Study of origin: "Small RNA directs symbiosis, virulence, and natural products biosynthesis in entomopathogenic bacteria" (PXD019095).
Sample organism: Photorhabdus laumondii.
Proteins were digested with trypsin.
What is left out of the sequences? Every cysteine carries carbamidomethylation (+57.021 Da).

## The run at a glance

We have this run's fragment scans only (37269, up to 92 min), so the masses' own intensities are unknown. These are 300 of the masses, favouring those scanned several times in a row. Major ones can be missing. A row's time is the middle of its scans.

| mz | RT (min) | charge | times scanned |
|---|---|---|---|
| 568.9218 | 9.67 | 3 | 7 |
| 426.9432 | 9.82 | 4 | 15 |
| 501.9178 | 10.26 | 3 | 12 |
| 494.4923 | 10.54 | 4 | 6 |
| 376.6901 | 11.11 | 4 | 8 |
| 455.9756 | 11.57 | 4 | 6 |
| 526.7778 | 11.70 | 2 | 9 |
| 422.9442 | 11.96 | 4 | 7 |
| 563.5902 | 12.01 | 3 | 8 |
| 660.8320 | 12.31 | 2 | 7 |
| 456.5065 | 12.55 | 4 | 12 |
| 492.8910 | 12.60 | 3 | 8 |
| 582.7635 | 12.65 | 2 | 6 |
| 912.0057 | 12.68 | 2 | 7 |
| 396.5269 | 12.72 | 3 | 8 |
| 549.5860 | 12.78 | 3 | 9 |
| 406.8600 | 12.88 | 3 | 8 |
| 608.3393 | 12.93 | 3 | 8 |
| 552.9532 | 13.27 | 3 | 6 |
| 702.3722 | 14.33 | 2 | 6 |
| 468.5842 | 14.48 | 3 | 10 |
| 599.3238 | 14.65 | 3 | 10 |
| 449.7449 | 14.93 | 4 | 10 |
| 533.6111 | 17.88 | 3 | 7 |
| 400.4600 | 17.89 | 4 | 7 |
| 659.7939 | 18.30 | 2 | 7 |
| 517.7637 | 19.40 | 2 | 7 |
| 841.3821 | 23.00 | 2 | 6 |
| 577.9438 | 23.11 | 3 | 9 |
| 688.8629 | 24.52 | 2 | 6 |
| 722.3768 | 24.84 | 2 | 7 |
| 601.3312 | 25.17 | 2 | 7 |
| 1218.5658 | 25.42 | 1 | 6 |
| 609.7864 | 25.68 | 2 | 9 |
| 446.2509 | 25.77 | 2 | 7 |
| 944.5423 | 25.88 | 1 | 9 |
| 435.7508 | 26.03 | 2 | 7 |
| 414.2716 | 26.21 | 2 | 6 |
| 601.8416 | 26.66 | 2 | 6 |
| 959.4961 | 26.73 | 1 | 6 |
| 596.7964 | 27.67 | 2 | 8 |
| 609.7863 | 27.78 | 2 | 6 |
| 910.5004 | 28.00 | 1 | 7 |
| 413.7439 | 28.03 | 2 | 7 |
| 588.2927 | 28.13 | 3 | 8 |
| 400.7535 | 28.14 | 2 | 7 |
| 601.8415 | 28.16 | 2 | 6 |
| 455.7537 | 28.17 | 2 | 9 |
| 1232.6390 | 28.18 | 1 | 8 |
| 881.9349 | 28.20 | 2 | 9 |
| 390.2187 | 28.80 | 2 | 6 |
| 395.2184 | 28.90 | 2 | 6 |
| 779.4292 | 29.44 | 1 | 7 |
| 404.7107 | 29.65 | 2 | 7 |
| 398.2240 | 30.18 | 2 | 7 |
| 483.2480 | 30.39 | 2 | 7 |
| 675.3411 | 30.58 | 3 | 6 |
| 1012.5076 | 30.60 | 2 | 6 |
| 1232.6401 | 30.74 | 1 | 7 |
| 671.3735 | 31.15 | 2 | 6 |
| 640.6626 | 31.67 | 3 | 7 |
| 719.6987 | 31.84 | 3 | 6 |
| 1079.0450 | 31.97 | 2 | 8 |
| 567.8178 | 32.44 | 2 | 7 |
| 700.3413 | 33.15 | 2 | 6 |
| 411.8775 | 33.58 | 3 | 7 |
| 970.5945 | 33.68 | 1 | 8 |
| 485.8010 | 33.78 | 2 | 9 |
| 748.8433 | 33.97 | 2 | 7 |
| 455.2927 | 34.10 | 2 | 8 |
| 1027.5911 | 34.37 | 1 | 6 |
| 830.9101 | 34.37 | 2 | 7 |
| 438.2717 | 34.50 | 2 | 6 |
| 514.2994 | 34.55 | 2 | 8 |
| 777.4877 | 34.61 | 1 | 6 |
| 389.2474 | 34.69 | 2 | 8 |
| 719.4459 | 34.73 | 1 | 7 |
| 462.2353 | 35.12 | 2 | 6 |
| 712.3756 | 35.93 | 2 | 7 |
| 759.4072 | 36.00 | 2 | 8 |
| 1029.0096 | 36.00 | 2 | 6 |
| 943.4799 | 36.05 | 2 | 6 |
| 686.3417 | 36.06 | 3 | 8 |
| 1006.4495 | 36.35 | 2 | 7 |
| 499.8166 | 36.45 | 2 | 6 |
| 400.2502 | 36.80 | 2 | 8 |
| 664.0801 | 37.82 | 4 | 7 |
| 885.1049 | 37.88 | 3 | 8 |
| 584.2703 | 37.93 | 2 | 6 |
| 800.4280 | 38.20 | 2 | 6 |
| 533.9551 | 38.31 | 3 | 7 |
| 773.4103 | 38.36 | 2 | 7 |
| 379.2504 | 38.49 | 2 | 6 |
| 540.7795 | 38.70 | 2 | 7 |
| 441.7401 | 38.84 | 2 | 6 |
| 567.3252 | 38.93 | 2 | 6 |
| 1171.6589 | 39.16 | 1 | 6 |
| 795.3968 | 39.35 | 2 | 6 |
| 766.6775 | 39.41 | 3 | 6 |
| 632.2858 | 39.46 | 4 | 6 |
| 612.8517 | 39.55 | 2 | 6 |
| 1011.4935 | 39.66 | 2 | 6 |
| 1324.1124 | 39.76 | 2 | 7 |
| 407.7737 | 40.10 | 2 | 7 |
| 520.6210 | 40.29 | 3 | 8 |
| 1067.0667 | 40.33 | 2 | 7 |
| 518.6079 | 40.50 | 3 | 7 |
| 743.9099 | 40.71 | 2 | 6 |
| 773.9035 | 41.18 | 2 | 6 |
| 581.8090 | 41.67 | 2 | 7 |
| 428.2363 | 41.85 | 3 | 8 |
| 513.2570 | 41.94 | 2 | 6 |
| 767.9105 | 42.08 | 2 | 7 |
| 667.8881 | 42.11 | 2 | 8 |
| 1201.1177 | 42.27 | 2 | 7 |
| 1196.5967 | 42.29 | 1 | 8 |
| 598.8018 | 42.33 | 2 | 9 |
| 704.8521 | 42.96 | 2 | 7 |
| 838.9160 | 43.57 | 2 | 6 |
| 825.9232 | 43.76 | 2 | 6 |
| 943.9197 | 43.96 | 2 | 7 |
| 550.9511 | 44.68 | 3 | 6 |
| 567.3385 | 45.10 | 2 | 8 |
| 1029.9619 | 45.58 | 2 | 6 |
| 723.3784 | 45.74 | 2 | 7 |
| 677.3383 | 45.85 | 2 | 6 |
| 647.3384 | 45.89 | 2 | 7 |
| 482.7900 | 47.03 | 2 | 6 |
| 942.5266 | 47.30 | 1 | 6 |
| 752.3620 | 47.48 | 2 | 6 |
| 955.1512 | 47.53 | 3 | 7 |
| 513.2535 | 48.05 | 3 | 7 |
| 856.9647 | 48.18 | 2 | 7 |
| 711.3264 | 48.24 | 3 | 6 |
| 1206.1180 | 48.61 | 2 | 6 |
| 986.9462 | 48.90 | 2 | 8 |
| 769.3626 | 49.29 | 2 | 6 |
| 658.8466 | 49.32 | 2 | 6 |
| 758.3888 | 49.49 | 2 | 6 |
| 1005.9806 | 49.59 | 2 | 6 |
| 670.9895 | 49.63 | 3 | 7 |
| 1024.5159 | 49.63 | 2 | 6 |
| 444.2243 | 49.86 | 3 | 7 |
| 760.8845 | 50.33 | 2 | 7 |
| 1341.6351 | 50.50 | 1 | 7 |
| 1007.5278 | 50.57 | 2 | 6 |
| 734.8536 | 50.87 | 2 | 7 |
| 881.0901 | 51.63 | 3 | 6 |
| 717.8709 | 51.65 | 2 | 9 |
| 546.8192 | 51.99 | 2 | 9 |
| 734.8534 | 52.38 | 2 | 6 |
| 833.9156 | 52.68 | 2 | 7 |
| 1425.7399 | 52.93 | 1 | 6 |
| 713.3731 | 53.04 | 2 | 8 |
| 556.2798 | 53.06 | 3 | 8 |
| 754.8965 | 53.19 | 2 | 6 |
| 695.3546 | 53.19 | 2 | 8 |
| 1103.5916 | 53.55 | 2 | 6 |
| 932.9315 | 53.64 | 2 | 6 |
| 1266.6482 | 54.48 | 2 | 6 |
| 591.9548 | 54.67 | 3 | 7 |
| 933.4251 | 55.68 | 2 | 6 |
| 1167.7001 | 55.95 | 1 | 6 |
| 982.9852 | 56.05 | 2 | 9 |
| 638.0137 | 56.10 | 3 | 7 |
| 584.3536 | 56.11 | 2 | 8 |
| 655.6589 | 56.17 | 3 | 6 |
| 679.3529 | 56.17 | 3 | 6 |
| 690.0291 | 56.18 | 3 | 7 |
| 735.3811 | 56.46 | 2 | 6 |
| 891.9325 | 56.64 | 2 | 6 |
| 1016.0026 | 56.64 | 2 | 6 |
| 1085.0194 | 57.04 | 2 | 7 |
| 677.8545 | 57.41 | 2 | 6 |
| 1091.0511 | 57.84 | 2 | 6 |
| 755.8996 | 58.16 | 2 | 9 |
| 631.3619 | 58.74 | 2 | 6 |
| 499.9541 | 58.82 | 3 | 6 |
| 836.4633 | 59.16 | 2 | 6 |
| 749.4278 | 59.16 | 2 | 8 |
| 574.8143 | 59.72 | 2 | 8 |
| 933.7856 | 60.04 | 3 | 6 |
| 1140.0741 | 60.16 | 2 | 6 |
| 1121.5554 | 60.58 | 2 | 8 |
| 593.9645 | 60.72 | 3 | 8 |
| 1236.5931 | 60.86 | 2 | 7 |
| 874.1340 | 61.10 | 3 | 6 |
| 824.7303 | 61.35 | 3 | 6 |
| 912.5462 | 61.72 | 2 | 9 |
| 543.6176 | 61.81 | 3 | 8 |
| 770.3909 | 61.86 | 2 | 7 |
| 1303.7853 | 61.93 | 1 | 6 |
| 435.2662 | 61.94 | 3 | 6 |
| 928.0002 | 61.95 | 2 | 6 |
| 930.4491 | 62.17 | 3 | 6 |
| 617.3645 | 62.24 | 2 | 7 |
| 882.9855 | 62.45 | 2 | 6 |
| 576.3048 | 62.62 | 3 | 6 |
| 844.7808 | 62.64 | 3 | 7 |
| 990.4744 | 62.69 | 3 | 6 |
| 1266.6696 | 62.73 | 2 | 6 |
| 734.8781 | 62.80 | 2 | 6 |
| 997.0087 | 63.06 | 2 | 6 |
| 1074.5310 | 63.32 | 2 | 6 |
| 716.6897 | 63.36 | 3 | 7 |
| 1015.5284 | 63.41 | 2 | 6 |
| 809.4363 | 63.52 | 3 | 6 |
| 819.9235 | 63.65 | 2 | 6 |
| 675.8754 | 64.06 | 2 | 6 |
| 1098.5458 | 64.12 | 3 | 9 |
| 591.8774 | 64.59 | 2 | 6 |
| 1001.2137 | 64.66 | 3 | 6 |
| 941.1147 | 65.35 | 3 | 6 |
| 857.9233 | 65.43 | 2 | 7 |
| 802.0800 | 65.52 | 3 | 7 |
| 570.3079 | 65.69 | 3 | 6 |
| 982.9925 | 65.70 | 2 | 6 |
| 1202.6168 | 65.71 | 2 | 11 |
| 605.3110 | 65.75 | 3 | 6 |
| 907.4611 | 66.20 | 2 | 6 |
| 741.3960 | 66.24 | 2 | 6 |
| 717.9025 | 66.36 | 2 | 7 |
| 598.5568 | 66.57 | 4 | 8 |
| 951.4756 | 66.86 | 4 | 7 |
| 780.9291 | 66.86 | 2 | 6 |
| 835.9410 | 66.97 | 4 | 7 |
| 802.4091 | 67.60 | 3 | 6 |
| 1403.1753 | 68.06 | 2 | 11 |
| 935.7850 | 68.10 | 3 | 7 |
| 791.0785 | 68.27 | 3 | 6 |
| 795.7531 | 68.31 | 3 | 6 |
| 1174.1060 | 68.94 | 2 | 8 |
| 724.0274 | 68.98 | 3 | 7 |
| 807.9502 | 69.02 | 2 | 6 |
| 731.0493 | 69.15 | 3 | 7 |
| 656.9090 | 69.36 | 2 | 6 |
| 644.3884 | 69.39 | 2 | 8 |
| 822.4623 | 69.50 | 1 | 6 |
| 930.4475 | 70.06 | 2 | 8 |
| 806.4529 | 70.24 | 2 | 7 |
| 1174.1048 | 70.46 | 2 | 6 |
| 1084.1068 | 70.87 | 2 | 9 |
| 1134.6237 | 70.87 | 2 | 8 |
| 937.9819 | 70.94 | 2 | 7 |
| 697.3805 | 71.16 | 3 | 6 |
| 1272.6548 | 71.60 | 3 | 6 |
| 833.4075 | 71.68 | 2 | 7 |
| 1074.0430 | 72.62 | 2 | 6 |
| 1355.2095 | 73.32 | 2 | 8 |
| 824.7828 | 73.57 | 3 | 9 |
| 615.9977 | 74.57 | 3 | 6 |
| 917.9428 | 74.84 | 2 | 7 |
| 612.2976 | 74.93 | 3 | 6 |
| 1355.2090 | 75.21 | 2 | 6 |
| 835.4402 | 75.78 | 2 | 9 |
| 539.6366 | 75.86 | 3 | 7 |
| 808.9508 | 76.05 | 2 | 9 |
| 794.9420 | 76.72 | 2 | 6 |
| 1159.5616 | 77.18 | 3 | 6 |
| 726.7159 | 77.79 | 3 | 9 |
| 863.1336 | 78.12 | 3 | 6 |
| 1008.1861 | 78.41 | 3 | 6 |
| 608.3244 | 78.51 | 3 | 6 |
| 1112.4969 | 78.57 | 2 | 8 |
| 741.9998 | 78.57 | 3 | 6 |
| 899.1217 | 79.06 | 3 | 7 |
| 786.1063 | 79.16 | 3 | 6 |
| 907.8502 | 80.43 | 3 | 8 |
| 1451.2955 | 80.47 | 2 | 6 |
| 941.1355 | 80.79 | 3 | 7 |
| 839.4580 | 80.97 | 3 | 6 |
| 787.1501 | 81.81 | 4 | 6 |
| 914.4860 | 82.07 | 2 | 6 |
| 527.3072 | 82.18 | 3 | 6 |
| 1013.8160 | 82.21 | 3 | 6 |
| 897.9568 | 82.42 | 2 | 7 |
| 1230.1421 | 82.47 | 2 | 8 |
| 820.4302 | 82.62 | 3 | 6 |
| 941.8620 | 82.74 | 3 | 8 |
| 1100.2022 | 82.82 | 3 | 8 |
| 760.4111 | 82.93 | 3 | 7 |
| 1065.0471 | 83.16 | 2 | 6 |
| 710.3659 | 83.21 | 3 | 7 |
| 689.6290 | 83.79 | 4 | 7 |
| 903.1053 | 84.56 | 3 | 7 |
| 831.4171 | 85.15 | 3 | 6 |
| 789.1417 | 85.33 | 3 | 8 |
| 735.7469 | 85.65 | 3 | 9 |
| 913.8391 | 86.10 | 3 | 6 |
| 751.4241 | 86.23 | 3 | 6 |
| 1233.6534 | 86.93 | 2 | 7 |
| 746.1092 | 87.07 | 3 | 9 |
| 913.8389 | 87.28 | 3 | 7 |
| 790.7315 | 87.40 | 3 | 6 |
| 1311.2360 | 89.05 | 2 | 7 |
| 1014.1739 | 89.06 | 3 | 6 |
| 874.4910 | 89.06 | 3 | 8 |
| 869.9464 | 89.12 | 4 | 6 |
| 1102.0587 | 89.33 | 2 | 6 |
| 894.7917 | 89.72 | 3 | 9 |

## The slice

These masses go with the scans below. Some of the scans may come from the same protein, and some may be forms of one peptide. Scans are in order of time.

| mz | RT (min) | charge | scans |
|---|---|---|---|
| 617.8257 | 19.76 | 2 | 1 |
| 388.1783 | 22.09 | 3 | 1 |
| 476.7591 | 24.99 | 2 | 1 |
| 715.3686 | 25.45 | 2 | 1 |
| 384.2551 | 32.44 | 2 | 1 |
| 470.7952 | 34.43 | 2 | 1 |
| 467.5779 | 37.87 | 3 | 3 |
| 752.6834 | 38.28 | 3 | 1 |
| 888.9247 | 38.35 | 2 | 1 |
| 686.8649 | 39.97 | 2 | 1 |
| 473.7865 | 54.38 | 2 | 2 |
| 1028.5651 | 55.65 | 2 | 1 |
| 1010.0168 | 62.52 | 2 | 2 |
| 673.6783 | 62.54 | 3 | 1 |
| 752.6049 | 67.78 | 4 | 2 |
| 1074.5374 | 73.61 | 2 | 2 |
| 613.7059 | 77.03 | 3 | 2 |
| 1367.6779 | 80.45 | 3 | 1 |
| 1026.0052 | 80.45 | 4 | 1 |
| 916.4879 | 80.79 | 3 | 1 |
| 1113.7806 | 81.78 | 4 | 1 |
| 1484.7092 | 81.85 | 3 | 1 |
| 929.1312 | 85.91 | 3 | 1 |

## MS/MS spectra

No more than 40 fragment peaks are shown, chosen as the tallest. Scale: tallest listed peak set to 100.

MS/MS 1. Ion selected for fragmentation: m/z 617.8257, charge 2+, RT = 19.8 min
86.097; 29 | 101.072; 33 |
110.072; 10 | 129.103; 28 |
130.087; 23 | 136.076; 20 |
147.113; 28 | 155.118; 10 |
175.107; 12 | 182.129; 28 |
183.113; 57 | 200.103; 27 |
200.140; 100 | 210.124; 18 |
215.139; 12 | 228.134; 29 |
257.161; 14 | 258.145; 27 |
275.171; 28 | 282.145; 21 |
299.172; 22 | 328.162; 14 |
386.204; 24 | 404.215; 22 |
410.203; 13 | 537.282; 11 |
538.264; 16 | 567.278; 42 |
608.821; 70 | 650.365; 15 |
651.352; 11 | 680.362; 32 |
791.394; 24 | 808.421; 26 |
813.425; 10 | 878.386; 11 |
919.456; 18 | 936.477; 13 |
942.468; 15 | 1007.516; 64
Putative peptide: QVAQQLYEQK - 99%
Labelled peaks: 147.113 y1 | 275.171 y2 | 404.215 y3 | 567.278 y4 | 680.362 y5 | 808.421 y6 | 936.477 y7 | 1007.516 y8 | 228.134 b2 | 299.172 b3 | 129.103 y1-H2O | 130.087 y1-NH3 | 257.161 y2-H2O | 258.145 y2-NH3 | 386.204 y3-H2O | 791.394 y6-NH3 | 919.456 y7-NH3 | 210.124 b2-H2O | 282.145 b3-NH3 | 410.203 b4-NH3 | 537.282 b5-H2O | 538.264 b5-NH3 | 650.365 b6-H2O | 651.352 b6-NH3 | 813.425 b7-H2O | 942.468 b8-H2O | 101.072 a1 | 200.140 a2 | 608.821 precursor-H2O²⁺ | 200.103 internal AQ | 328.162 internal AQQ | 86.097 imm L/I | 136.076 imm Y

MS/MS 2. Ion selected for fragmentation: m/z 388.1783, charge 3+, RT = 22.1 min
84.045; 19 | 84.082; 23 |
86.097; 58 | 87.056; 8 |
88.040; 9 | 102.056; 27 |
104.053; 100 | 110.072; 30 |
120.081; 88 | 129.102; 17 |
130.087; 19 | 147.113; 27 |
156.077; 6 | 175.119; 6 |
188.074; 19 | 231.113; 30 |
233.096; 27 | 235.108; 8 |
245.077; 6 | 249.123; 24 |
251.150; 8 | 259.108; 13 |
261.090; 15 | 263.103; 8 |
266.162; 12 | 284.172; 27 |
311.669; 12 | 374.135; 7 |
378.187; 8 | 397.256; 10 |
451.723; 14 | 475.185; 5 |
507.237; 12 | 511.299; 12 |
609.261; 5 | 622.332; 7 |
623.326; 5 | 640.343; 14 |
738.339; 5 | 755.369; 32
Putative peptide: MEFDENLHK - 99%
Labelled peaks: 147.113 y1 | 284.172 y2 | 397.256 y3 | 511.299 y4 | 640.343 y5 | 755.369 y6 | 378.187 y6²⁺ | 451.723 y7²⁺ | 261.090 b2 | 129.102 y1-H2O | 130.087 y1-NH3 | 266.162 y2-H2O | 622.332 y5-H2O | 311.669 y5-H2O²⁺ | 738.339 y6-NH3 | 507.237 y8-H2O²⁺ | 233.096 a2 | 235.108 internal FD-CO | 245.077 internal DE | 251.150 internal LH | 263.103 internal FD | 84.045 imm E-H2O | 84.082 imm K-NH3 | 86.097 imm L/I | 87.056 imm N | 88.040 imm D | 102.056 imm E | 104.053 imm M | 110.072 imm H | 120.081 imm F | 623.326 y5-H2O 13C

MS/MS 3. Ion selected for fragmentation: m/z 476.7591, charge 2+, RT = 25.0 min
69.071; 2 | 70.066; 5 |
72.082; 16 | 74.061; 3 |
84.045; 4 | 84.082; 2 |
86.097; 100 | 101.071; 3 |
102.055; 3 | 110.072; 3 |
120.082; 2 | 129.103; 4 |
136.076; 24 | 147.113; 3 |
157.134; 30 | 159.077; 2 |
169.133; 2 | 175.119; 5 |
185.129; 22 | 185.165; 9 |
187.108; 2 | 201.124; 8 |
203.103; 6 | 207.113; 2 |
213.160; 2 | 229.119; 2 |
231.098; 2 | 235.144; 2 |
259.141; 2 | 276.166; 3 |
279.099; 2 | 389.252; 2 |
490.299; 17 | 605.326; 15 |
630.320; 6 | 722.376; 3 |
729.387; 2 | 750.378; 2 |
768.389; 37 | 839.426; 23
Putative peptide: IAYDTLTR - 99%
Labelled peaks: 175.119 y1 | 276.166 y2 | 389.252 y3 | 490.299 y4 | 605.326 y5 | 768.389 y6 | 839.426 y7 | 185.129 b2 | 259.141 y2-NH3 | 750.378 y6-H2O | 157.134 a2 | 279.099 internal YD | 74.061 imm T | 86.097 imm L/I | 136.076 imm Y

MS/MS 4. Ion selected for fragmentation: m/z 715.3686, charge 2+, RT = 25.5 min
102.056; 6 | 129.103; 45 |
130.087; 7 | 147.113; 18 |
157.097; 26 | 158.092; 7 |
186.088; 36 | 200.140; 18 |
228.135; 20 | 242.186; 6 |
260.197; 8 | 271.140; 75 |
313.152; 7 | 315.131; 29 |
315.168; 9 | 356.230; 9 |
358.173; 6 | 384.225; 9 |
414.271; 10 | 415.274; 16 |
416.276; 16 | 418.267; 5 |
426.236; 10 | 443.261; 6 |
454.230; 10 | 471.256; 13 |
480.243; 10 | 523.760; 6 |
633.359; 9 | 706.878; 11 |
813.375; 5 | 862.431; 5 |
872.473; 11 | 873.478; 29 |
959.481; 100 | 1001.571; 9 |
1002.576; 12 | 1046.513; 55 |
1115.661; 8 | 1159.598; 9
Putative peptide: GVNLSPNDSQSALK - 99%
Labelled peaks: 147.113 y1 | 260.197 y2 | 418.267 y4 | 633.359 y6 | 862.431 y8 | 959.481 y9 | 480.243 y9²⁺ | 1046.513 y10 | 523.760 y10²⁺ | 1159.598 y11 | 157.097 b2 | 271.140 b3 | 384.225 b4 | 471.256 b5 | 130.087 y1-NH3 | 242.186 y2-H2O | 454.230 b5-NH3 | 129.103 a2 | 356.230 a4 | 443.261 a5 | 200.140 internal NL-CO | 228.135 internal NL | 315.168 internal NLS

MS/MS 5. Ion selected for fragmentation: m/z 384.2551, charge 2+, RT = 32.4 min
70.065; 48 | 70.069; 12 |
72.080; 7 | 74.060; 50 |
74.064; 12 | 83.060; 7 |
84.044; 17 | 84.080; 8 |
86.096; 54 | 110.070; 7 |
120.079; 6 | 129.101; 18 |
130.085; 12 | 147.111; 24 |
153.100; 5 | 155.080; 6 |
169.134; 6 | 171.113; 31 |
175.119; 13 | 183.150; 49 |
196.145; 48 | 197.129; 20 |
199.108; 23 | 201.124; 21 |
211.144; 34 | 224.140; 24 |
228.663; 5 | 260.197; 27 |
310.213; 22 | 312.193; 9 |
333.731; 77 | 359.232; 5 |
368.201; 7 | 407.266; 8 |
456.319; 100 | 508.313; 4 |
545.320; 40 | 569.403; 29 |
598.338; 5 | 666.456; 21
Putative peptide: TPLPVLK - 99%
Labelled peaks: 147.111 y1 | 260.197 y2 | 456.319 y4 | 228.663 y4²⁺ | 569.403 y5 | 666.456 y6 | 333.731 y6²⁺ | 199.108 b2 | 312.193 b3 | 508.313 b5 | 129.101 y1-H2O | 130.085 y1-NH3 | 74.060 a1 | 171.113 a2 | 169.134 internal PV-CO | 183.150 internal PL-CO | 197.129 internal PV | 211.144 internal PL | 310.213 internal LPV | 407.266 internal PLPV | 70.065 imm P | 72.080 imm V | 84.080 imm K-NH3 | 86.096 imm L/I

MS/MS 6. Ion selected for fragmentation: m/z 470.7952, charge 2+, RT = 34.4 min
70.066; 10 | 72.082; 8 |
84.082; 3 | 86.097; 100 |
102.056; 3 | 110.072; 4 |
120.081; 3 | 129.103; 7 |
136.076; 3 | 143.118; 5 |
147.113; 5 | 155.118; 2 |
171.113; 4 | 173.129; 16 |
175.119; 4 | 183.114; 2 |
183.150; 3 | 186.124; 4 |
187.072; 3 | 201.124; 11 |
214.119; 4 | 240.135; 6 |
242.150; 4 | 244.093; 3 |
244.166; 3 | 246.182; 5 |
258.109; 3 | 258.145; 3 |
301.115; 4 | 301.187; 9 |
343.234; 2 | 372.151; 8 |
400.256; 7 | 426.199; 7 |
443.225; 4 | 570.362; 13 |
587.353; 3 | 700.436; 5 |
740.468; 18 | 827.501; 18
Putative peptide: LSGIGIVGPK - 99%
Labelled peaks: 147.113 y1 | 244.166 y2 | 301.187 y3 | 400.256 y4 | 570.362 y6 | 740.468 y8 | 827.501 y9 | 201.124 b2 | 258.145 b3 | 129.103 y1-H2O | 183.114 b2-H2O | 240.135 b3-H2O | 173.129 a2 | 143.118 internal GI-CO | 171.113 internal GI | 70.066 imm P | 72.082 imm V | 84.082 imm K-NH3 | 86.097 imm L/I

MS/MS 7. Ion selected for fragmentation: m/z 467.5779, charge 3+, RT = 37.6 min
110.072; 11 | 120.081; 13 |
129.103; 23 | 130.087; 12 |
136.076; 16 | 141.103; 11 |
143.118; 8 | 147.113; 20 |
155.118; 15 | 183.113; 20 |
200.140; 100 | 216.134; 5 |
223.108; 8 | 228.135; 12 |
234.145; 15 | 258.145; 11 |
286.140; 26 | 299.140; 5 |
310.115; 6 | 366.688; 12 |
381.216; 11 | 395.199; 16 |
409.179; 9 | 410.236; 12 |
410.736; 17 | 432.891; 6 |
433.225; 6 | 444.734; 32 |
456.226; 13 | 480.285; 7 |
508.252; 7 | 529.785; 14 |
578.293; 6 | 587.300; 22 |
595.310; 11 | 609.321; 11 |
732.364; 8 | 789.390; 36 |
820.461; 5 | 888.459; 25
Putative peptide: NIDGIVGHDVFSK - 99%
Labelled peaks: 147.113 y1 | 234.145 y2 | 381.216 y3 | 480.285 y4 | 595.310 y5 | 732.364 y6 | 366.688 y6²⁺ | 789.390 y7 | 395.199 y7²⁺ | 888.459 y8 | 444.734 y8²⁺ | 529.785 y10²⁺ | 587.300 y11²⁺ | 228.135 b2 | 129.103 y1-H2O | 130.087 y1-NH3 | 216.134 y2-H2O | 200.140 a2 | 286.140 internal IDG | 310.115 internal GHD | 409.179 internal VGHD | 110.072 imm H | 120.081 imm F

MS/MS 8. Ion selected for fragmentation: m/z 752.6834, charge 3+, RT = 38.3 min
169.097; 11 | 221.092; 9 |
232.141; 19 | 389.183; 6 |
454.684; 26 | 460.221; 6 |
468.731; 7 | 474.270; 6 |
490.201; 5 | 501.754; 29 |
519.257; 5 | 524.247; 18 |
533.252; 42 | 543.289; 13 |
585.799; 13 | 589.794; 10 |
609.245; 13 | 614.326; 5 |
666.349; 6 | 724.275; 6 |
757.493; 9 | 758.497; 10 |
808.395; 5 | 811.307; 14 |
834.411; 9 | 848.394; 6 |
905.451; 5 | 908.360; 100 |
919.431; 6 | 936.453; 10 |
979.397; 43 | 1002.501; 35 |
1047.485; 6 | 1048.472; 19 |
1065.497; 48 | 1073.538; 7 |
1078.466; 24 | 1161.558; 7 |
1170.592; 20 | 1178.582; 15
Putative peptide: QALSHAEAGAEIVAPSDMMDGR - 90%
Labelled peaks: 232.141 y2 | 609.245 y5 | 724.275 y6 | 811.307 y7 | 908.360 y8 | 454.684 y8²⁺ | 979.397 y9 | 490.201 y9²⁺ | 1078.466 y10 | 808.395 b8 | 936.453 b10 | 468.731 b10²⁺ | 1065.497 b11 | 533.252 b11²⁺ | 1178.582 b12 | 589.794 b12²⁺ | 848.394 b9-NH3 | 919.431 b10-NH3 | 460.221 b10-NH3²⁺ | 1047.485 b11-H2O | 1048.472 b11-NH3 | 524.247 b11-H2O²⁺ | 1161.558 b12-NH3 | 169.097 internal AP

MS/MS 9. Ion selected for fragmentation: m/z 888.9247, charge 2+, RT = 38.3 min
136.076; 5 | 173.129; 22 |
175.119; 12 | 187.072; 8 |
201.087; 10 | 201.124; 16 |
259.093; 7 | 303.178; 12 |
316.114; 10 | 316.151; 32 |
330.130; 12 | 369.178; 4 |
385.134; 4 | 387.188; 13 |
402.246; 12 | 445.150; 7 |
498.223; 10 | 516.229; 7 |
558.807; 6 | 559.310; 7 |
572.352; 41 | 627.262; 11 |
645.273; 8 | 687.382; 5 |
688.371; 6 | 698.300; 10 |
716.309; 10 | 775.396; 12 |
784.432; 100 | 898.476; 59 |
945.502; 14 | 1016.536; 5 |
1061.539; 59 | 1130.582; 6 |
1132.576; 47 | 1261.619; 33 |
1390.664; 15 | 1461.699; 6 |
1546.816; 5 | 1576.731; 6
Putative peptide: SLDAEEAYNPDGLVQR - 99%
Labelled peaks: 175.119 y1 | 303.178 y2 | 402.246 y3 | 572.352 y5 | 687.382 y6 | 784.432 y7 | 898.476 y8 | 1061.539 y9 | 1132.576 y10 | 1261.619 y11 | 1390.664 y12 | 1461.699 y13 | 1576.731 y14 | 201.124 b2 | 316.151 b3 | 387.188 b4 | 516.229 b5 | 645.273 b6 | 716.309 b7 | 369.178 b4-H2O | 498.223 b5-H2O | 627.262 b6-H2O | 698.300 b7-H2O | 173.129 a2 | 187.072 internal DA | 201.087 internal AE | 259.093 internal EE | 316.114 internal DAE | 330.130 internal AEE | 445.150 internal DAEE | 136.076 imm Y

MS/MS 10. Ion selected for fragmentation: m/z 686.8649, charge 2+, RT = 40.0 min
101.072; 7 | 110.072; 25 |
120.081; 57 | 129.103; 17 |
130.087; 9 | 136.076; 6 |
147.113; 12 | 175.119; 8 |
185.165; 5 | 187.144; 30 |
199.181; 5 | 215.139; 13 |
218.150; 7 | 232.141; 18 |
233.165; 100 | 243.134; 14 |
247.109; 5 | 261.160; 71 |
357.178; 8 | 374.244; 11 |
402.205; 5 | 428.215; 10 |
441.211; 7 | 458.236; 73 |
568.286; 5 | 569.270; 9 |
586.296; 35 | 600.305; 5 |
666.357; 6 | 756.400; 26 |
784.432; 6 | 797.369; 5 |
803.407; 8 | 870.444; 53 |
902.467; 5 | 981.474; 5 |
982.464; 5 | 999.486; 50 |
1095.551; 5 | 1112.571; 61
Putative peptide: FILENAVQPEGR - 99%
Labelled peaks: 175.119 y1 | 232.141 y2 | 458.236 y4 | 586.296 y5 | 756.400 y7 | 870.444 y8 | 999.486 y9 | 1112.571 y10 | 261.160 b2 | 374.244 b3 | 441.211 y4-NH3 | 568.286 y5-H2O | 569.270 y5-NH3 | 981.474 y9-H2O | 982.464 y9-NH3 | 1095.551 y10-NH3 | 600.305 b5-NH3 | 233.165 a2 | 215.139 internal LE-CO | 243.134 internal LE | 357.178 internal LEN | 428.215 internal LENA | 101.072 imm Q | 120.081 imm F

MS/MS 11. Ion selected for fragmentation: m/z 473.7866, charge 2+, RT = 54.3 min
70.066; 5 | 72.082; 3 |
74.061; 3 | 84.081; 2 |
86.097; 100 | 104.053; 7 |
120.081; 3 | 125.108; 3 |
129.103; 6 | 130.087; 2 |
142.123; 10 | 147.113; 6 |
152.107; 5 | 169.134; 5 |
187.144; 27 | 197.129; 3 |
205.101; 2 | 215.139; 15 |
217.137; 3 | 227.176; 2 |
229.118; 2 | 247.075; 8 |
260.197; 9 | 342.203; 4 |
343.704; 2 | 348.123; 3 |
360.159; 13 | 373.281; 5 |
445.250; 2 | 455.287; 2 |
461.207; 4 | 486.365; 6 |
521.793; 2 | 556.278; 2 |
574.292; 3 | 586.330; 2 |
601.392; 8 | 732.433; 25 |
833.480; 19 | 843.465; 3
Putative peptide: LTMDLLLK - 99%
Labelled peaks: 147.113 y1 | 260.197 y2 | 373.281 y3 | 486.365 y4 | 601.392 y5 | 732.433 y6 | 833.480 y7 | 215.139 b2 | 461.207 b4 | 574.292 b5 | 129.103 y1-H2O | 130.087 y1-NH3 | 197.129 b2-H2O | 556.278 b5-H2O | 187.144 a2 | 227.176 internal LL | 229.118 internal DL | 247.075 internal MD | 342.203 internal DLL | 348.123 internal TMD | 360.159 internal MDL | 455.287 internal DLLL | 74.061 imm T | 84.081 imm K-NH3 | 86.097 imm L/I | 104.053 imm M

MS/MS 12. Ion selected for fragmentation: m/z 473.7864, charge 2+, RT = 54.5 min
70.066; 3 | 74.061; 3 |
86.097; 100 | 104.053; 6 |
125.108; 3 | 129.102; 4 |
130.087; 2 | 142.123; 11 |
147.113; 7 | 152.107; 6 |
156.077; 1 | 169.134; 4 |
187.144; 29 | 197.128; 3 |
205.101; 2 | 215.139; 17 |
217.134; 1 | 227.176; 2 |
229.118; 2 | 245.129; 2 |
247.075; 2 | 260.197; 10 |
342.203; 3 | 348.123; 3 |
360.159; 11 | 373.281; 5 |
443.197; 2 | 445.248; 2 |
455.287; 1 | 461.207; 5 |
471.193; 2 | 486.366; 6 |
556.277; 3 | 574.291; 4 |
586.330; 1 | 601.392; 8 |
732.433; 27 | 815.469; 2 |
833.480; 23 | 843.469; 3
Same precursor as scan 11 and at about the same time. The peaks in common include that scan's b5, y1, y2, y3, y4, y5, y6 and y7.
Putative peptide: LTMDLLLK - 99%
Labelled peaks: 147.113 y1 | 260.197 y2 | 373.281 y3 | 486.366 y4 | 601.392 y5 | 732.433 y6 | 833.480 y7 | 215.139 b2 | 461.207 b4 | 574.291 b5 | 129.102 y1-H2O | 130.087 y1-NH3 | 815.469 y7-H2O | 197.128 b2-H2O | 443.197 b4-H2O | 556.277 b5-H2O | 187.144 a2 | 227.176 internal LL | 229.118 internal DL | 247.075 internal MD | 342.203 internal DLL | 348.123 internal TMD | 360.159 internal MDL | 455.287 internal DLLL | 74.061 imm T | 86.097 imm L/I | 104.053 imm M

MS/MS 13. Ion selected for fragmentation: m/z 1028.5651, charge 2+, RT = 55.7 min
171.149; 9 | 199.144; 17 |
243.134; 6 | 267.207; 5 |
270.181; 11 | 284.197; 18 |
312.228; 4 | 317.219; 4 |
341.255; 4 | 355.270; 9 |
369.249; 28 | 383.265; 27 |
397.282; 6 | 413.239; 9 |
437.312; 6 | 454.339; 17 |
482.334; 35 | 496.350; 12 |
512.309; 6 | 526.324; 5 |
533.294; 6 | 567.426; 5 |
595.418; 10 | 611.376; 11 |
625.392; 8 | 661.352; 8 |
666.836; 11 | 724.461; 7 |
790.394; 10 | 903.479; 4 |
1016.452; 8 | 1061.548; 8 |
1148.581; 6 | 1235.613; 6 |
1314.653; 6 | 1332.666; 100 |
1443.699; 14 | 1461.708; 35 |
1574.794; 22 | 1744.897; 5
Putative peptide: VVLGLIEPSSGTIEQTDGLK - 99%
Labelled peaks: 317.219 y3 | 533.294 y5 | 661.352 y6 | 790.394 y7 | 903.479 y8 | 1061.548 y10 | 1148.581 y11 | 1235.613 y12 | 1332.666 y13 | 666.836 y13²⁺ | 1461.708 y14 | 1574.794 y15 | 1744.897 y17 | 199.144 b2 | 312.228 b3 | 369.249 b4 | 482.334 b5 | 595.418 b6 | 724.461 b7 | 1314.653 y13-H2O | 1443.699 y14-H2O | 171.149 a2 | 341.255 a4 | 454.339 a5 | 567.426 a6 | 243.134 internal IE | 270.181 internal VLG | 284.197 internal LGL | 383.265 internal VLGL | 397.282 internal LGLI | 413.239 internal GLIE

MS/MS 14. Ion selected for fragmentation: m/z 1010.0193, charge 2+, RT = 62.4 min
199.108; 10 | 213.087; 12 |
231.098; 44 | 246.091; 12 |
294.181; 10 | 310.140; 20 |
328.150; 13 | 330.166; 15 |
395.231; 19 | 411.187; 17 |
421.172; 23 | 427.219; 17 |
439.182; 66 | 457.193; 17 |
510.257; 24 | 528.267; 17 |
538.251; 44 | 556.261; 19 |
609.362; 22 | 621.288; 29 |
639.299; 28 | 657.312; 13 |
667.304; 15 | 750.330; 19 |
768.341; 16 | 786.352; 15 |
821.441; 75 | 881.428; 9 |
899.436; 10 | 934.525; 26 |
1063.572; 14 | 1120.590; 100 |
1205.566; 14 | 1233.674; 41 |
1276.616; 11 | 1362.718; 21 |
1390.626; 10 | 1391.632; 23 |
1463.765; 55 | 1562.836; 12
Putative peptide: EPTEVTEIGELPDTLTFK - 90%
Labelled peaks: 294.181 y2 | 395.231 y3 | 609.362 y5 | 821.441 y7 | 934.525 y8 | 1063.572 y9 | 1120.590 y10 | 1233.674 y11 | 1362.718 y12 | 1463.765 y13 | 1562.836 y14 | 328.150 b3 | 457.193 b4 | 556.261 b5 | 657.312 b6 | 786.352 b7 | 899.436 b8 | 310.140 b3-H2O | 439.182 b4-H2O | 538.251 b5-H2O | 639.299 b6-H2O | 768.341 b7-H2O | 881.428 b8-H2O | 199.108 a2 | 528.267 a5 | 213.087 internal PD | 231.098 internal TE | 330.166 internal TEV | 427.219 internal PTEV

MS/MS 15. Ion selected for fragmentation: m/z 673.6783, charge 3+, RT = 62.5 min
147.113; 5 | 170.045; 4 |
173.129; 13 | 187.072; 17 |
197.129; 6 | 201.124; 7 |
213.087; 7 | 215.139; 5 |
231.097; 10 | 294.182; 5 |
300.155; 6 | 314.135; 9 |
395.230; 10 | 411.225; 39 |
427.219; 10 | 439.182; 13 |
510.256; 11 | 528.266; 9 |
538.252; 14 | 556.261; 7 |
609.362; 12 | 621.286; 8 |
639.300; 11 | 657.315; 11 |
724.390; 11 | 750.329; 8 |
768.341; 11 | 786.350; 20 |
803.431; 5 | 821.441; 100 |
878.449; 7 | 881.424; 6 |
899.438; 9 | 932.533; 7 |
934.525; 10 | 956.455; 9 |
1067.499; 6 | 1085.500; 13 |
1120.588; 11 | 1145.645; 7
The same neutral mass as scan 14, at another charge and at about the same time. Recurring here: that scan's b7, b8, y2, y3, y5, y7, y8 and y10.
Putative peptide: EPTEVTEIGELPDTLTFK - 99%
Labelled peaks: 147.113 y1 | 294.182 y2 | 395.230 y3 | 609.362 y5 | 724.390 y6 | 821.441 y7 | 411.225 y7²⁺ | 934.525 y8 | 1120.588 y10 | 556.261 b5 | 657.315 b6 | 786.350 b7 | 899.438 b8 | 956.455 b9 | 1085.500 b10 | 803.431 y7-H2O | 439.182 b4-H2O | 538.252 b5-H2O | 639.300 b6-H2O | 768.341 b7-H2O | 881.424 b8-H2O | 1067.499 b10-H2O | 300.155 a3 | 528.266 a5 | 173.129 internal VT-CO | 187.072 internal GE | 197.129 internal TL-H2O | 201.124 internal VT | 213.087 internal PD | 215.139 internal TL | 231.097 internal TE | 314.135 internal PDT | 427.219 internal PTEV

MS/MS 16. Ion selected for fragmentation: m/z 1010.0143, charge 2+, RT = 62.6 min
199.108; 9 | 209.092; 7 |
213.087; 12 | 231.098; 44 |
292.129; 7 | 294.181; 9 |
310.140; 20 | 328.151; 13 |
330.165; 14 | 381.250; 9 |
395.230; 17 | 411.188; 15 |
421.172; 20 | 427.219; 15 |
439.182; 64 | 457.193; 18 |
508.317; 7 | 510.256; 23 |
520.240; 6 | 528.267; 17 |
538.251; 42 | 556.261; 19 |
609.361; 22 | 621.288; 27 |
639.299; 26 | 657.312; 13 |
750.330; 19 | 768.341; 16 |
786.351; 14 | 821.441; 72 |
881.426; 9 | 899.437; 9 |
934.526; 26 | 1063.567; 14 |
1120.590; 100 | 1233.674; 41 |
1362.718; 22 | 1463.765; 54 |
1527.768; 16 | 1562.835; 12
The same neutral mass as scan 15, in a different charge state and at about the same time. Recurring here: scan 15's b7, b8, y2, y3, y5, y7, y8 and y10.
Putative peptide: EPTEVTEIGELPDTLTFK - 99%
Labelled peaks: 294.181 y2 | 395.230 y3 | 508.317 y4 | 609.361 y5 | 821.441 y7 | 934.526 y8 | 1063.567 y9 | 1120.590 y10 | 1233.674 y11 | 1362.718 y12 | 1463.765 y13 | 1562.835 y14 | 328.151 b3 | 457.193 b4 | 556.261 b5 | 657.312 b6 | 786.351 b7 | 899.437 b8 | 209.092 b2-H2O | 310.140 b3-H2O | 439.182 b4-H2O | 538.251 b5-H2O | 639.299 b6-H2O | 768.341 b7-H2O | 881.426 b8-H2O | 199.108 a2 | 528.267 a5 | 213.087 internal PD | 231.098 internal TE | 330.165 internal TEV | 427.219 internal PTEV

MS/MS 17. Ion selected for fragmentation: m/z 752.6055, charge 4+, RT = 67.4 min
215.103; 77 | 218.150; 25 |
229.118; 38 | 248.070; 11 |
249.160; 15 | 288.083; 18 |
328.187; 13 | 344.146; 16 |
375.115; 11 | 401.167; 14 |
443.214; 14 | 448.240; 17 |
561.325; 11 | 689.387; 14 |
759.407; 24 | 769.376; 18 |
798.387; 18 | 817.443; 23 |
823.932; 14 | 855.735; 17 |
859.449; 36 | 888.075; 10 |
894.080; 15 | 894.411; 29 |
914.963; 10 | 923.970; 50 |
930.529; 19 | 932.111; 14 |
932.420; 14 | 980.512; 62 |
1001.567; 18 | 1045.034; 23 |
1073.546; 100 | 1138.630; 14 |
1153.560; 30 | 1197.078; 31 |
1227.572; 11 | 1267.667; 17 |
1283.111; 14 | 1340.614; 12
Putative peptide: no reliable match

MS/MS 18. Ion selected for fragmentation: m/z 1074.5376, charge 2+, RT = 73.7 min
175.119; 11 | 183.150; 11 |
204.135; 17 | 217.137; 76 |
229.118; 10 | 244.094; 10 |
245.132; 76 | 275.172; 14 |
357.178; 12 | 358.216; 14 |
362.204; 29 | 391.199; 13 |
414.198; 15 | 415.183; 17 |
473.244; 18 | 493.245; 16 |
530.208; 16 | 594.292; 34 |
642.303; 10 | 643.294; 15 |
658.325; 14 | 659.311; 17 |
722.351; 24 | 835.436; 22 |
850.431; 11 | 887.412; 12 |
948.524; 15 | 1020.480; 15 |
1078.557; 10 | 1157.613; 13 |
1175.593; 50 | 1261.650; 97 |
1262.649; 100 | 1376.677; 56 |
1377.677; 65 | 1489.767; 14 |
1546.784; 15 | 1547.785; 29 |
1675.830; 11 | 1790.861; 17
Putative peptide: unassigned
Some peaks fit a peptide that may have been co-isolated: MILDQGIDPSELLQTMSAGK/2 at m/z 1074.04, with 204.135 y2 | 245.132 b2 | 275.172 y3 | 358.216 b3 | 362.204 y4 | 473.244 b4 | 493.245 y5 | 594.292 y6 | 658.325 b6 | 722.351 y7 | 835.436 y8 | 948.524 y9 | 1261.650 y12 | 1376.677 y13 | 1489.767 y14 | 1546.784 y15

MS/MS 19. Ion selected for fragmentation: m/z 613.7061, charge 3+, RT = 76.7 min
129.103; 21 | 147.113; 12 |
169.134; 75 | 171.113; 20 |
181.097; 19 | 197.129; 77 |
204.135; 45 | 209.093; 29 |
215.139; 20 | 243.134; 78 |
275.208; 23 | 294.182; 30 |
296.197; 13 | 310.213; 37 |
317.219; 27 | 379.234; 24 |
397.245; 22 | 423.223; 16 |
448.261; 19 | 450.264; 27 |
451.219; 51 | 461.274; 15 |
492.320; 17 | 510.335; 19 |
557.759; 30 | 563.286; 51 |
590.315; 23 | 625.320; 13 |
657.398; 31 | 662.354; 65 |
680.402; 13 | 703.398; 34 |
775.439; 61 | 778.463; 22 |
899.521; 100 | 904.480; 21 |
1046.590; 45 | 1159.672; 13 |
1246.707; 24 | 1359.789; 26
Putative peptide: LGIPVLSLFPVIEADKK - 99%
Labelled peaks: 147.113 y1 | 275.208 y2 | 461.274 y4 | 590.315 y5 | 703.398 y6 | 899.521 y8 | 450.264 y8²⁺ | 1046.590 y9 | 1159.672 y10 | 1246.707 y11 | 1359.789 y12 | 680.402 y12²⁺ | 778.463 y14²⁺ | 171.113 b2 | 129.103 y1-H2O | 310.213 internal IPV | 397.245 internal PVLS | 510.335 internal PVLSL | 625.320 internal PVIEAD | 657.398 internal PVLSLF

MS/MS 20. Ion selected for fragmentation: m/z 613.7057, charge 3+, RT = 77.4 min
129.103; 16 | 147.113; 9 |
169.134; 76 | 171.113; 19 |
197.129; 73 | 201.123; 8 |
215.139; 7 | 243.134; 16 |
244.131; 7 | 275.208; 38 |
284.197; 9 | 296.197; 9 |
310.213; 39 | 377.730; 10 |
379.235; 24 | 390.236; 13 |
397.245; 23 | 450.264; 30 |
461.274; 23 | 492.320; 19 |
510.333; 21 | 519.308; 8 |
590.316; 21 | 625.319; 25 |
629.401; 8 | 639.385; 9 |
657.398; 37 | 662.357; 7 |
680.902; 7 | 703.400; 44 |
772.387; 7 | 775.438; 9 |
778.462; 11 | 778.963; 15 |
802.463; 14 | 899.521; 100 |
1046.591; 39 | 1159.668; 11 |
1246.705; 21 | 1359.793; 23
The same precursor as scan 19. Shared peaks include scan 19's y6, y8, y8²⁺, y9, y10, y11, y12 and y14²⁺.
Putative peptide: LGIPVLSLFPVIEADKK - 99%
Labelled peaks: 147.113 y1 | 275.208 y2 | 390.236 y3 | 461.274 y4 | 590.316 y5 | 703.400 y6 | 802.463 y7 | 899.521 y8 | 450.264 y8²⁺ | 1046.591 y9 | 1159.668 y10 | 1246.705 y11 | 1359.793 y12 | 778.462 y14²⁺ | 519.308 y14³⁺ | 171.113 b2 | 284.197 b3 | 129.103 y1-H2O | 169.134 internal PV-CO | 197.129 internal PV | 201.123 internal LS | 215.139 internal IE-CO | 243.134 internal IE | 244.131 internal DK | 310.213 internal IPV | 397.245 internal PVLS | 510.333 internal PVLSL | 625.319 internal PVIEAD | 657.398 internal PVLSLF | 778.963 y14²⁺ 13C

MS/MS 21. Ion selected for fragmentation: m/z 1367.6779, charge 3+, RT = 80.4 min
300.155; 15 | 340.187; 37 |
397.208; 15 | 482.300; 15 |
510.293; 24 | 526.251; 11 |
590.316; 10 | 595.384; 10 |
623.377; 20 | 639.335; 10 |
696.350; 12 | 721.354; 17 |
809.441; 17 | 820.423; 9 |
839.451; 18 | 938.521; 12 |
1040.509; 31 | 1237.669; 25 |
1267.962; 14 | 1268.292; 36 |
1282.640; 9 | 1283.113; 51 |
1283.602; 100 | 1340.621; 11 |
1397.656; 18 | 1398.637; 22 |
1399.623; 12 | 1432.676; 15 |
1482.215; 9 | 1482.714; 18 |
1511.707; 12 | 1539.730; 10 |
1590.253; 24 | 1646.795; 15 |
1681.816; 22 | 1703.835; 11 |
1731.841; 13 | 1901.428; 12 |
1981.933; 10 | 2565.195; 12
Putative peptide: DAIPELGLLTDVALDPFTTHGQDGIIDQDGYVMNDITK - 99%
Labelled peaks: 590.316 y5 | 721.354 y6 | 820.423 y7 | 1040.509 y9 | 1283.602 y11 | 1398.637 y12 | 1511.707 y13 | 1681.816 y15 | 1981.933 y18 | 2565.195 y23 | 1283.113 y23²⁺ | 1340.621 y24²⁺ | 1432.676 y26²⁺ | 1482.215 y27²⁺ | 1539.730 y28²⁺ | 1590.253 y29²⁺ | 1646.795 y30²⁺ | 1731.841 y32²⁺ | 1901.428 y35²⁺ | 1267.962 y35³⁺ | 300.155 b3 | 397.208 b4 | 526.251 b5 | 639.335 b6 | 696.350 b7 | 809.441 b8 | 1237.669 b12 | 340.187 internal IPE | 510.293 internal PELGL | 623.377 internal PELGLL | 1268.292 y35³⁺ 13C | 1399.623 y12 13C | 1482.714 y27²⁺ 13C

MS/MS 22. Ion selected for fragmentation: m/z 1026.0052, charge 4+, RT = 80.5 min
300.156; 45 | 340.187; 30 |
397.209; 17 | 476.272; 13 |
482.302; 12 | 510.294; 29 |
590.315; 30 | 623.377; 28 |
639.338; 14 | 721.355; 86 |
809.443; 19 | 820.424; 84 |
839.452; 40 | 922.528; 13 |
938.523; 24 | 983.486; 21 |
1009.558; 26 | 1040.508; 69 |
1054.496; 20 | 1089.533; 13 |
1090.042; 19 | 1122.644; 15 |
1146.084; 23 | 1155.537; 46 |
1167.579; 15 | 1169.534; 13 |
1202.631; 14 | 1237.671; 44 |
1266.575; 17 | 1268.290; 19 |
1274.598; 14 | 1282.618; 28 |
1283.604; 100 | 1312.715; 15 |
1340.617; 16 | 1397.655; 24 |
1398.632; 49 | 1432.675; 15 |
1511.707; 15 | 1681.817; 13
Same neutral mass as scan 21, in a different charge state and at about the same time. Shared peaks include scan 21's y7, y9, y11, y12, y13, y15, y24²⁺ and y26²⁺.
Putative peptide: DAIPELGLLTDVALDPFTTHGQDGIIDQDGYVMNDITK - 90%
Labelled peaks: 476.272 y4 | 590.315 y5 | 721.355 y6 | 820.424 y7 | 983.486 y8 | 1040.508 y9 | 1155.537 y10 | 1283.604 y11 | 1398.632 y12 | 1511.707 y13 | 1681.817 y15 | 1340.617 y24²⁺ | 1432.675 y26²⁺ | 300.156 b3 | 397.209 b4 | 639.338 b6 | 809.443 b8 | 922.528 b9 | 1237.671 b12 | 1266.575 y11-NH3 | 1274.598 y23-NH3²⁺ | 340.187 internal IPE | 510.294 internal PELGL | 623.377 internal PELGLL

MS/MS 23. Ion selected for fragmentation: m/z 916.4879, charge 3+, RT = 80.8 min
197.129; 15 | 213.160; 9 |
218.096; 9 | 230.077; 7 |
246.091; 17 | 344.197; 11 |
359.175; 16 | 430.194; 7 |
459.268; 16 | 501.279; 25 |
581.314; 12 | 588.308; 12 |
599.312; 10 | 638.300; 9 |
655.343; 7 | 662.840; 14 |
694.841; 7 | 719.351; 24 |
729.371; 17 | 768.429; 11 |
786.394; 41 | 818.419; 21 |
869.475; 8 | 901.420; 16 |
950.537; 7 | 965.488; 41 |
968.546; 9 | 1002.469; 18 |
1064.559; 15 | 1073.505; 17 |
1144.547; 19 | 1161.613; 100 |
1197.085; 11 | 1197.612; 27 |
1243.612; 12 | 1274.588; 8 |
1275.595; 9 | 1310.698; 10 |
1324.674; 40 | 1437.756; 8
Putative peptide: LVAENQLTVNDLIYPVFVMEGINR - 99%
Labelled peaks: 459.268 y4 | 588.308 y5 | 719.351 y6 | 818.419 y7 | 965.488 y8 | 1064.559 y9 | 1161.613 y10 | 581.314 y10²⁺ | 1324.674 y11 | 662.840 y11²⁺ | 1437.756 y12 | 213.160 b2 | 655.343 b6 | 768.429 b7 | 869.475 b8 | 968.546 b9 | 1197.612 b11 | 1310.698 b12 | 950.537 b9-H2O | 197.129 internal PV | 230.077 internal ND | 344.197 internal PVF | 430.194 internal TVND
Probably mixed in: NMITGAAQM(+15.99)DGAILVVAATDGPMPQTR/3 at m/z 915.79, with 246.091 b2 | 359.175 b3 | 501.279 y4 | 729.371 y6 | 786.394 y7 | 901.420 y8 | 1002.469 y9 | 1073.505 y10 | 1144.547 y11 | 1243.612 y12

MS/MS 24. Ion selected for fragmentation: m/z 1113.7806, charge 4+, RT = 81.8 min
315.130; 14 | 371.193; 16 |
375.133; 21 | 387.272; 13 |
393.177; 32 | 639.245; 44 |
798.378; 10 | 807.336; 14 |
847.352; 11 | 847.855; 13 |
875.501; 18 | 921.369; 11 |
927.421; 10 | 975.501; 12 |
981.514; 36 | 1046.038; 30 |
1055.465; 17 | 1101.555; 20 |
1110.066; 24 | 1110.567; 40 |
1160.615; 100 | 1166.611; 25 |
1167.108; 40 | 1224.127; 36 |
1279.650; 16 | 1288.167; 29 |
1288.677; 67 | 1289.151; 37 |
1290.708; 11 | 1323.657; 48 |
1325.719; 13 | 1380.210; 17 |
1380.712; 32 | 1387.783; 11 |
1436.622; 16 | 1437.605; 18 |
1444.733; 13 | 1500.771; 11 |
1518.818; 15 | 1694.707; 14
Putative peptide: TYQMDPANSDEALQEIAQDLQEGADTVMVKPGMPYLDVIR - 99%
Labelled peaks: 387.272 y3 | 875.501 y7 | 1160.615 y10 | 1387.783 y12 | 1518.818 y13 | 981.514 y18²⁺ | 1046.038 y19²⁺ | 1110.066 y20²⁺ | 1166.611 y21²⁺ | 1224.127 y22²⁺ | 1323.657 y24²⁺ | 1380.210 y25²⁺ | 1444.733 y26²⁺ | 1110.567 y30³⁺ | 393.177 b3 | 639.245 b5 | 807.336 b7 | 921.369 b8 | 1101.555 y20-NH3²⁺ | 1279.650 y23-NH3²⁺ | 315.130 internal AQD | 371.193 internal LQE | 375.133 internal QMD | 1167.108 y21²⁺ 13C | 1380.712 y25²⁺ 13C

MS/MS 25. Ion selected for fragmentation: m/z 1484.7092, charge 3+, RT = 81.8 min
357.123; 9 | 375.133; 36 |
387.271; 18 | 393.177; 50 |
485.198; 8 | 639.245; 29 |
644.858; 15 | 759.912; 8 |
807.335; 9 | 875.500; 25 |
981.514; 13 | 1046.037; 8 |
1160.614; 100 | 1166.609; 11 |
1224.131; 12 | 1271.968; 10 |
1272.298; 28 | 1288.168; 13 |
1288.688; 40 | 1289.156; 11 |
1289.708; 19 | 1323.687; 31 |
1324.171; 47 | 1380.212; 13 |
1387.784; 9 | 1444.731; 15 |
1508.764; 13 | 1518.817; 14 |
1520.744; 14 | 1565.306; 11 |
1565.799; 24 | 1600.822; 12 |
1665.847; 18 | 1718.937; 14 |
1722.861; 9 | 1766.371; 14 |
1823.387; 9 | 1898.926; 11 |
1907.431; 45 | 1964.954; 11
Same neutral mass as scan 24, in a different charge state and at about the same time. Recurring here: that scan's y12, y13, y18²⁺, y19²⁺, y21²⁺, y22²⁺, y25²⁺ and y26²⁺.
Putative peptide: TYQMDPANSDEALQEIAQDLQEGADTVMVKPGMPYLDVIR - 99%
Labelled peaks: 387.271 y3 | 875.500 y7 | 1160.614 y10 | 644.858 y11²⁺ | 1387.784 y12 | 1518.817 y13 | 759.912 y13²⁺ | 1718.937 y15 | 981.514 y18²⁺ | 1046.037 y19²⁺ | 1166.609 y21²⁺ | 1224.131 y22²⁺ | 1380.212 y25²⁺ | 1444.731 y26²⁺ | 1508.764 y27²⁺ | 1565.306 y28²⁺ | 1600.822 y29²⁺ | 1722.861 y31²⁺ | 1766.371 y32²⁺ | 1823.387 y33²⁺ | 1907.431 y35²⁺ | 1964.954 y36²⁺ | 393.177 b3 | 639.245 b5 | 807.335 b7 | 1898.926 y35-NH3²⁺ | 375.133 internal QMD | 485.198 internal PANSD | 1565.799 y28²⁺ 13C

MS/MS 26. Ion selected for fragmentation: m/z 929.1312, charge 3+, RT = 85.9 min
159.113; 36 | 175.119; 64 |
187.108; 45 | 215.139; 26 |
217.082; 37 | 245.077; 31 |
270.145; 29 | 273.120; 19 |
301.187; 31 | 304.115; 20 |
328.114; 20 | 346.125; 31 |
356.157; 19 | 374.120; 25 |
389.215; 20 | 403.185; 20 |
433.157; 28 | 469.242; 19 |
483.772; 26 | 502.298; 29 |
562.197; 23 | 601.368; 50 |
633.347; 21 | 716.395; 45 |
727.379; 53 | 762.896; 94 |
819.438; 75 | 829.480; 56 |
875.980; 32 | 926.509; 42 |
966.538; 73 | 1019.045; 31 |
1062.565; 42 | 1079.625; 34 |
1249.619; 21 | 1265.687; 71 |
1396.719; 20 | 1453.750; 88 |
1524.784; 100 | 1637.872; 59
Putative peptide: unidentified
Some peaks fit a peptide that may have been co-isolated: VSTDEESGQTIIAGMGELHLDVLVDR/3 at m/z 928.80, with 175.119 y1 | 187.108 b2 | 389.215 y3 | 403.185 b4 | 502.298 y4 | 601.368 y5 | 716.395 y6 | 829.480 y7 | 966.538 y8 | 1079.625 y9 | 1265.687 y11 | 1396.719 y12 | 1453.750 y13 | 1524.784 y14 | 1637.872 y15

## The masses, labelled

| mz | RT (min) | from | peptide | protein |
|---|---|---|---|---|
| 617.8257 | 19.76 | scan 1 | QVAQQLYEQK | hemB |
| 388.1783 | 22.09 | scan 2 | MEFDENLHK | DUF2000 family protein (A0A6L9JSZ6) |
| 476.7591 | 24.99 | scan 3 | IAYDTLTR | Tail fiber assembly protein (A0A6L9JFT8) |
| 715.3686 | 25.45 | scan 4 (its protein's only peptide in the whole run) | GVNLSPNDSQSALK | pncA (rests on one peptide) |
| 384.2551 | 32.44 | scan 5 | TPLPVLK | DUF2000 family protein (A0A6L9JSZ6) |
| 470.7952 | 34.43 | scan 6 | LSGIGIVGPK | DUF2000 family protein (A0A6L9JSZ6) |
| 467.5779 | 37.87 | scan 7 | NIDGIVGHDVFSK | DUF2000 family protein (A0A6L9JSZ6) |
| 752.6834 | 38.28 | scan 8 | QALSHAEAGAEIVAPSDMMDGR | hemB |
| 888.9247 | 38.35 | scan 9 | SLDAEEAYNPDGLVQR | hemB |
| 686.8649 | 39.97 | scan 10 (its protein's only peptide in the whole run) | FILENAVQPEGR | Arc family DNA-binding protein (A0A6L9JKY2) (rests on one peptide) |
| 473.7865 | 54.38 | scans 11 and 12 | LTMDLLLK | hemB |
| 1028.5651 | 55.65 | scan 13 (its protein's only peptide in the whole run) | VVLGLIEPSSGTIEQTDGLK | znuC (rests on one peptide) |
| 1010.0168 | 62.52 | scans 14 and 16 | EPTEVTEIGELPDTLTFK | Tail fiber assembly protein (A0A6L9JFT8) |
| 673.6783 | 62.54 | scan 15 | EPTEVTEIGELPDTLTFK | Tail fiber assembly protein (A0A6L9JFT8) |
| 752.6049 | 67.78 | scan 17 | unknown | - |
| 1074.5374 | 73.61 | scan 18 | unknown | - |
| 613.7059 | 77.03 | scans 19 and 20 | LGIPVLSLFPVIEADKK | hemB |
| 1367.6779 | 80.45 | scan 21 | DAIPELGLLTDVALDPFTTHGQDGIIDQDGYVMNDITK | hemB |
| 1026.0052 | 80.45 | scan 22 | DAIPELGLLTDVALDPFTTHGQDGIIDQDGYVMNDITK | hemB |
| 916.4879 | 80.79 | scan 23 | LVAENQLTVNDLIYPVFVMEGINR | hemB |
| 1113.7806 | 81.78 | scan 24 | TYQMDPANSDEALQEIAQDLQEGADTVMVKPGMPYLDVIR | hemB |
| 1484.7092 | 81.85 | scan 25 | TYQMDPANSDEALQEIAQDLQEGADTVMVKPGMPYLDVIR | hemB |
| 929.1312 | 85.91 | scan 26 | unknown | - |

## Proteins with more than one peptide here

- Scans 1, 8, 9, 11, 12, 19, 20, 21, 22, 23, 24 and 25: 8 peptides of Delta-aminolevulinic acid dehydratase (hemB, A0A6L9JMR6). These scans cover residues 26-49, 62-69, 77-109, 116-153, 159-180, 230-269 and 327-336 of its 337 residues.
- Scans 2, 5, 6 and 7: 4 peptides of DUF2000 family protein (GPY51_13700, A0A6L9JSZ6). These scans cover residues 1-9, 37-49, 60-66 and 117-126 of its 140 residues.
- Scans 3, 14, 15 and 16: 2 peptides of Tail fiber assembly protein (GPY51_01740, A0A6L9JFT8). These scans cover residues 91-116 of its 208 residues.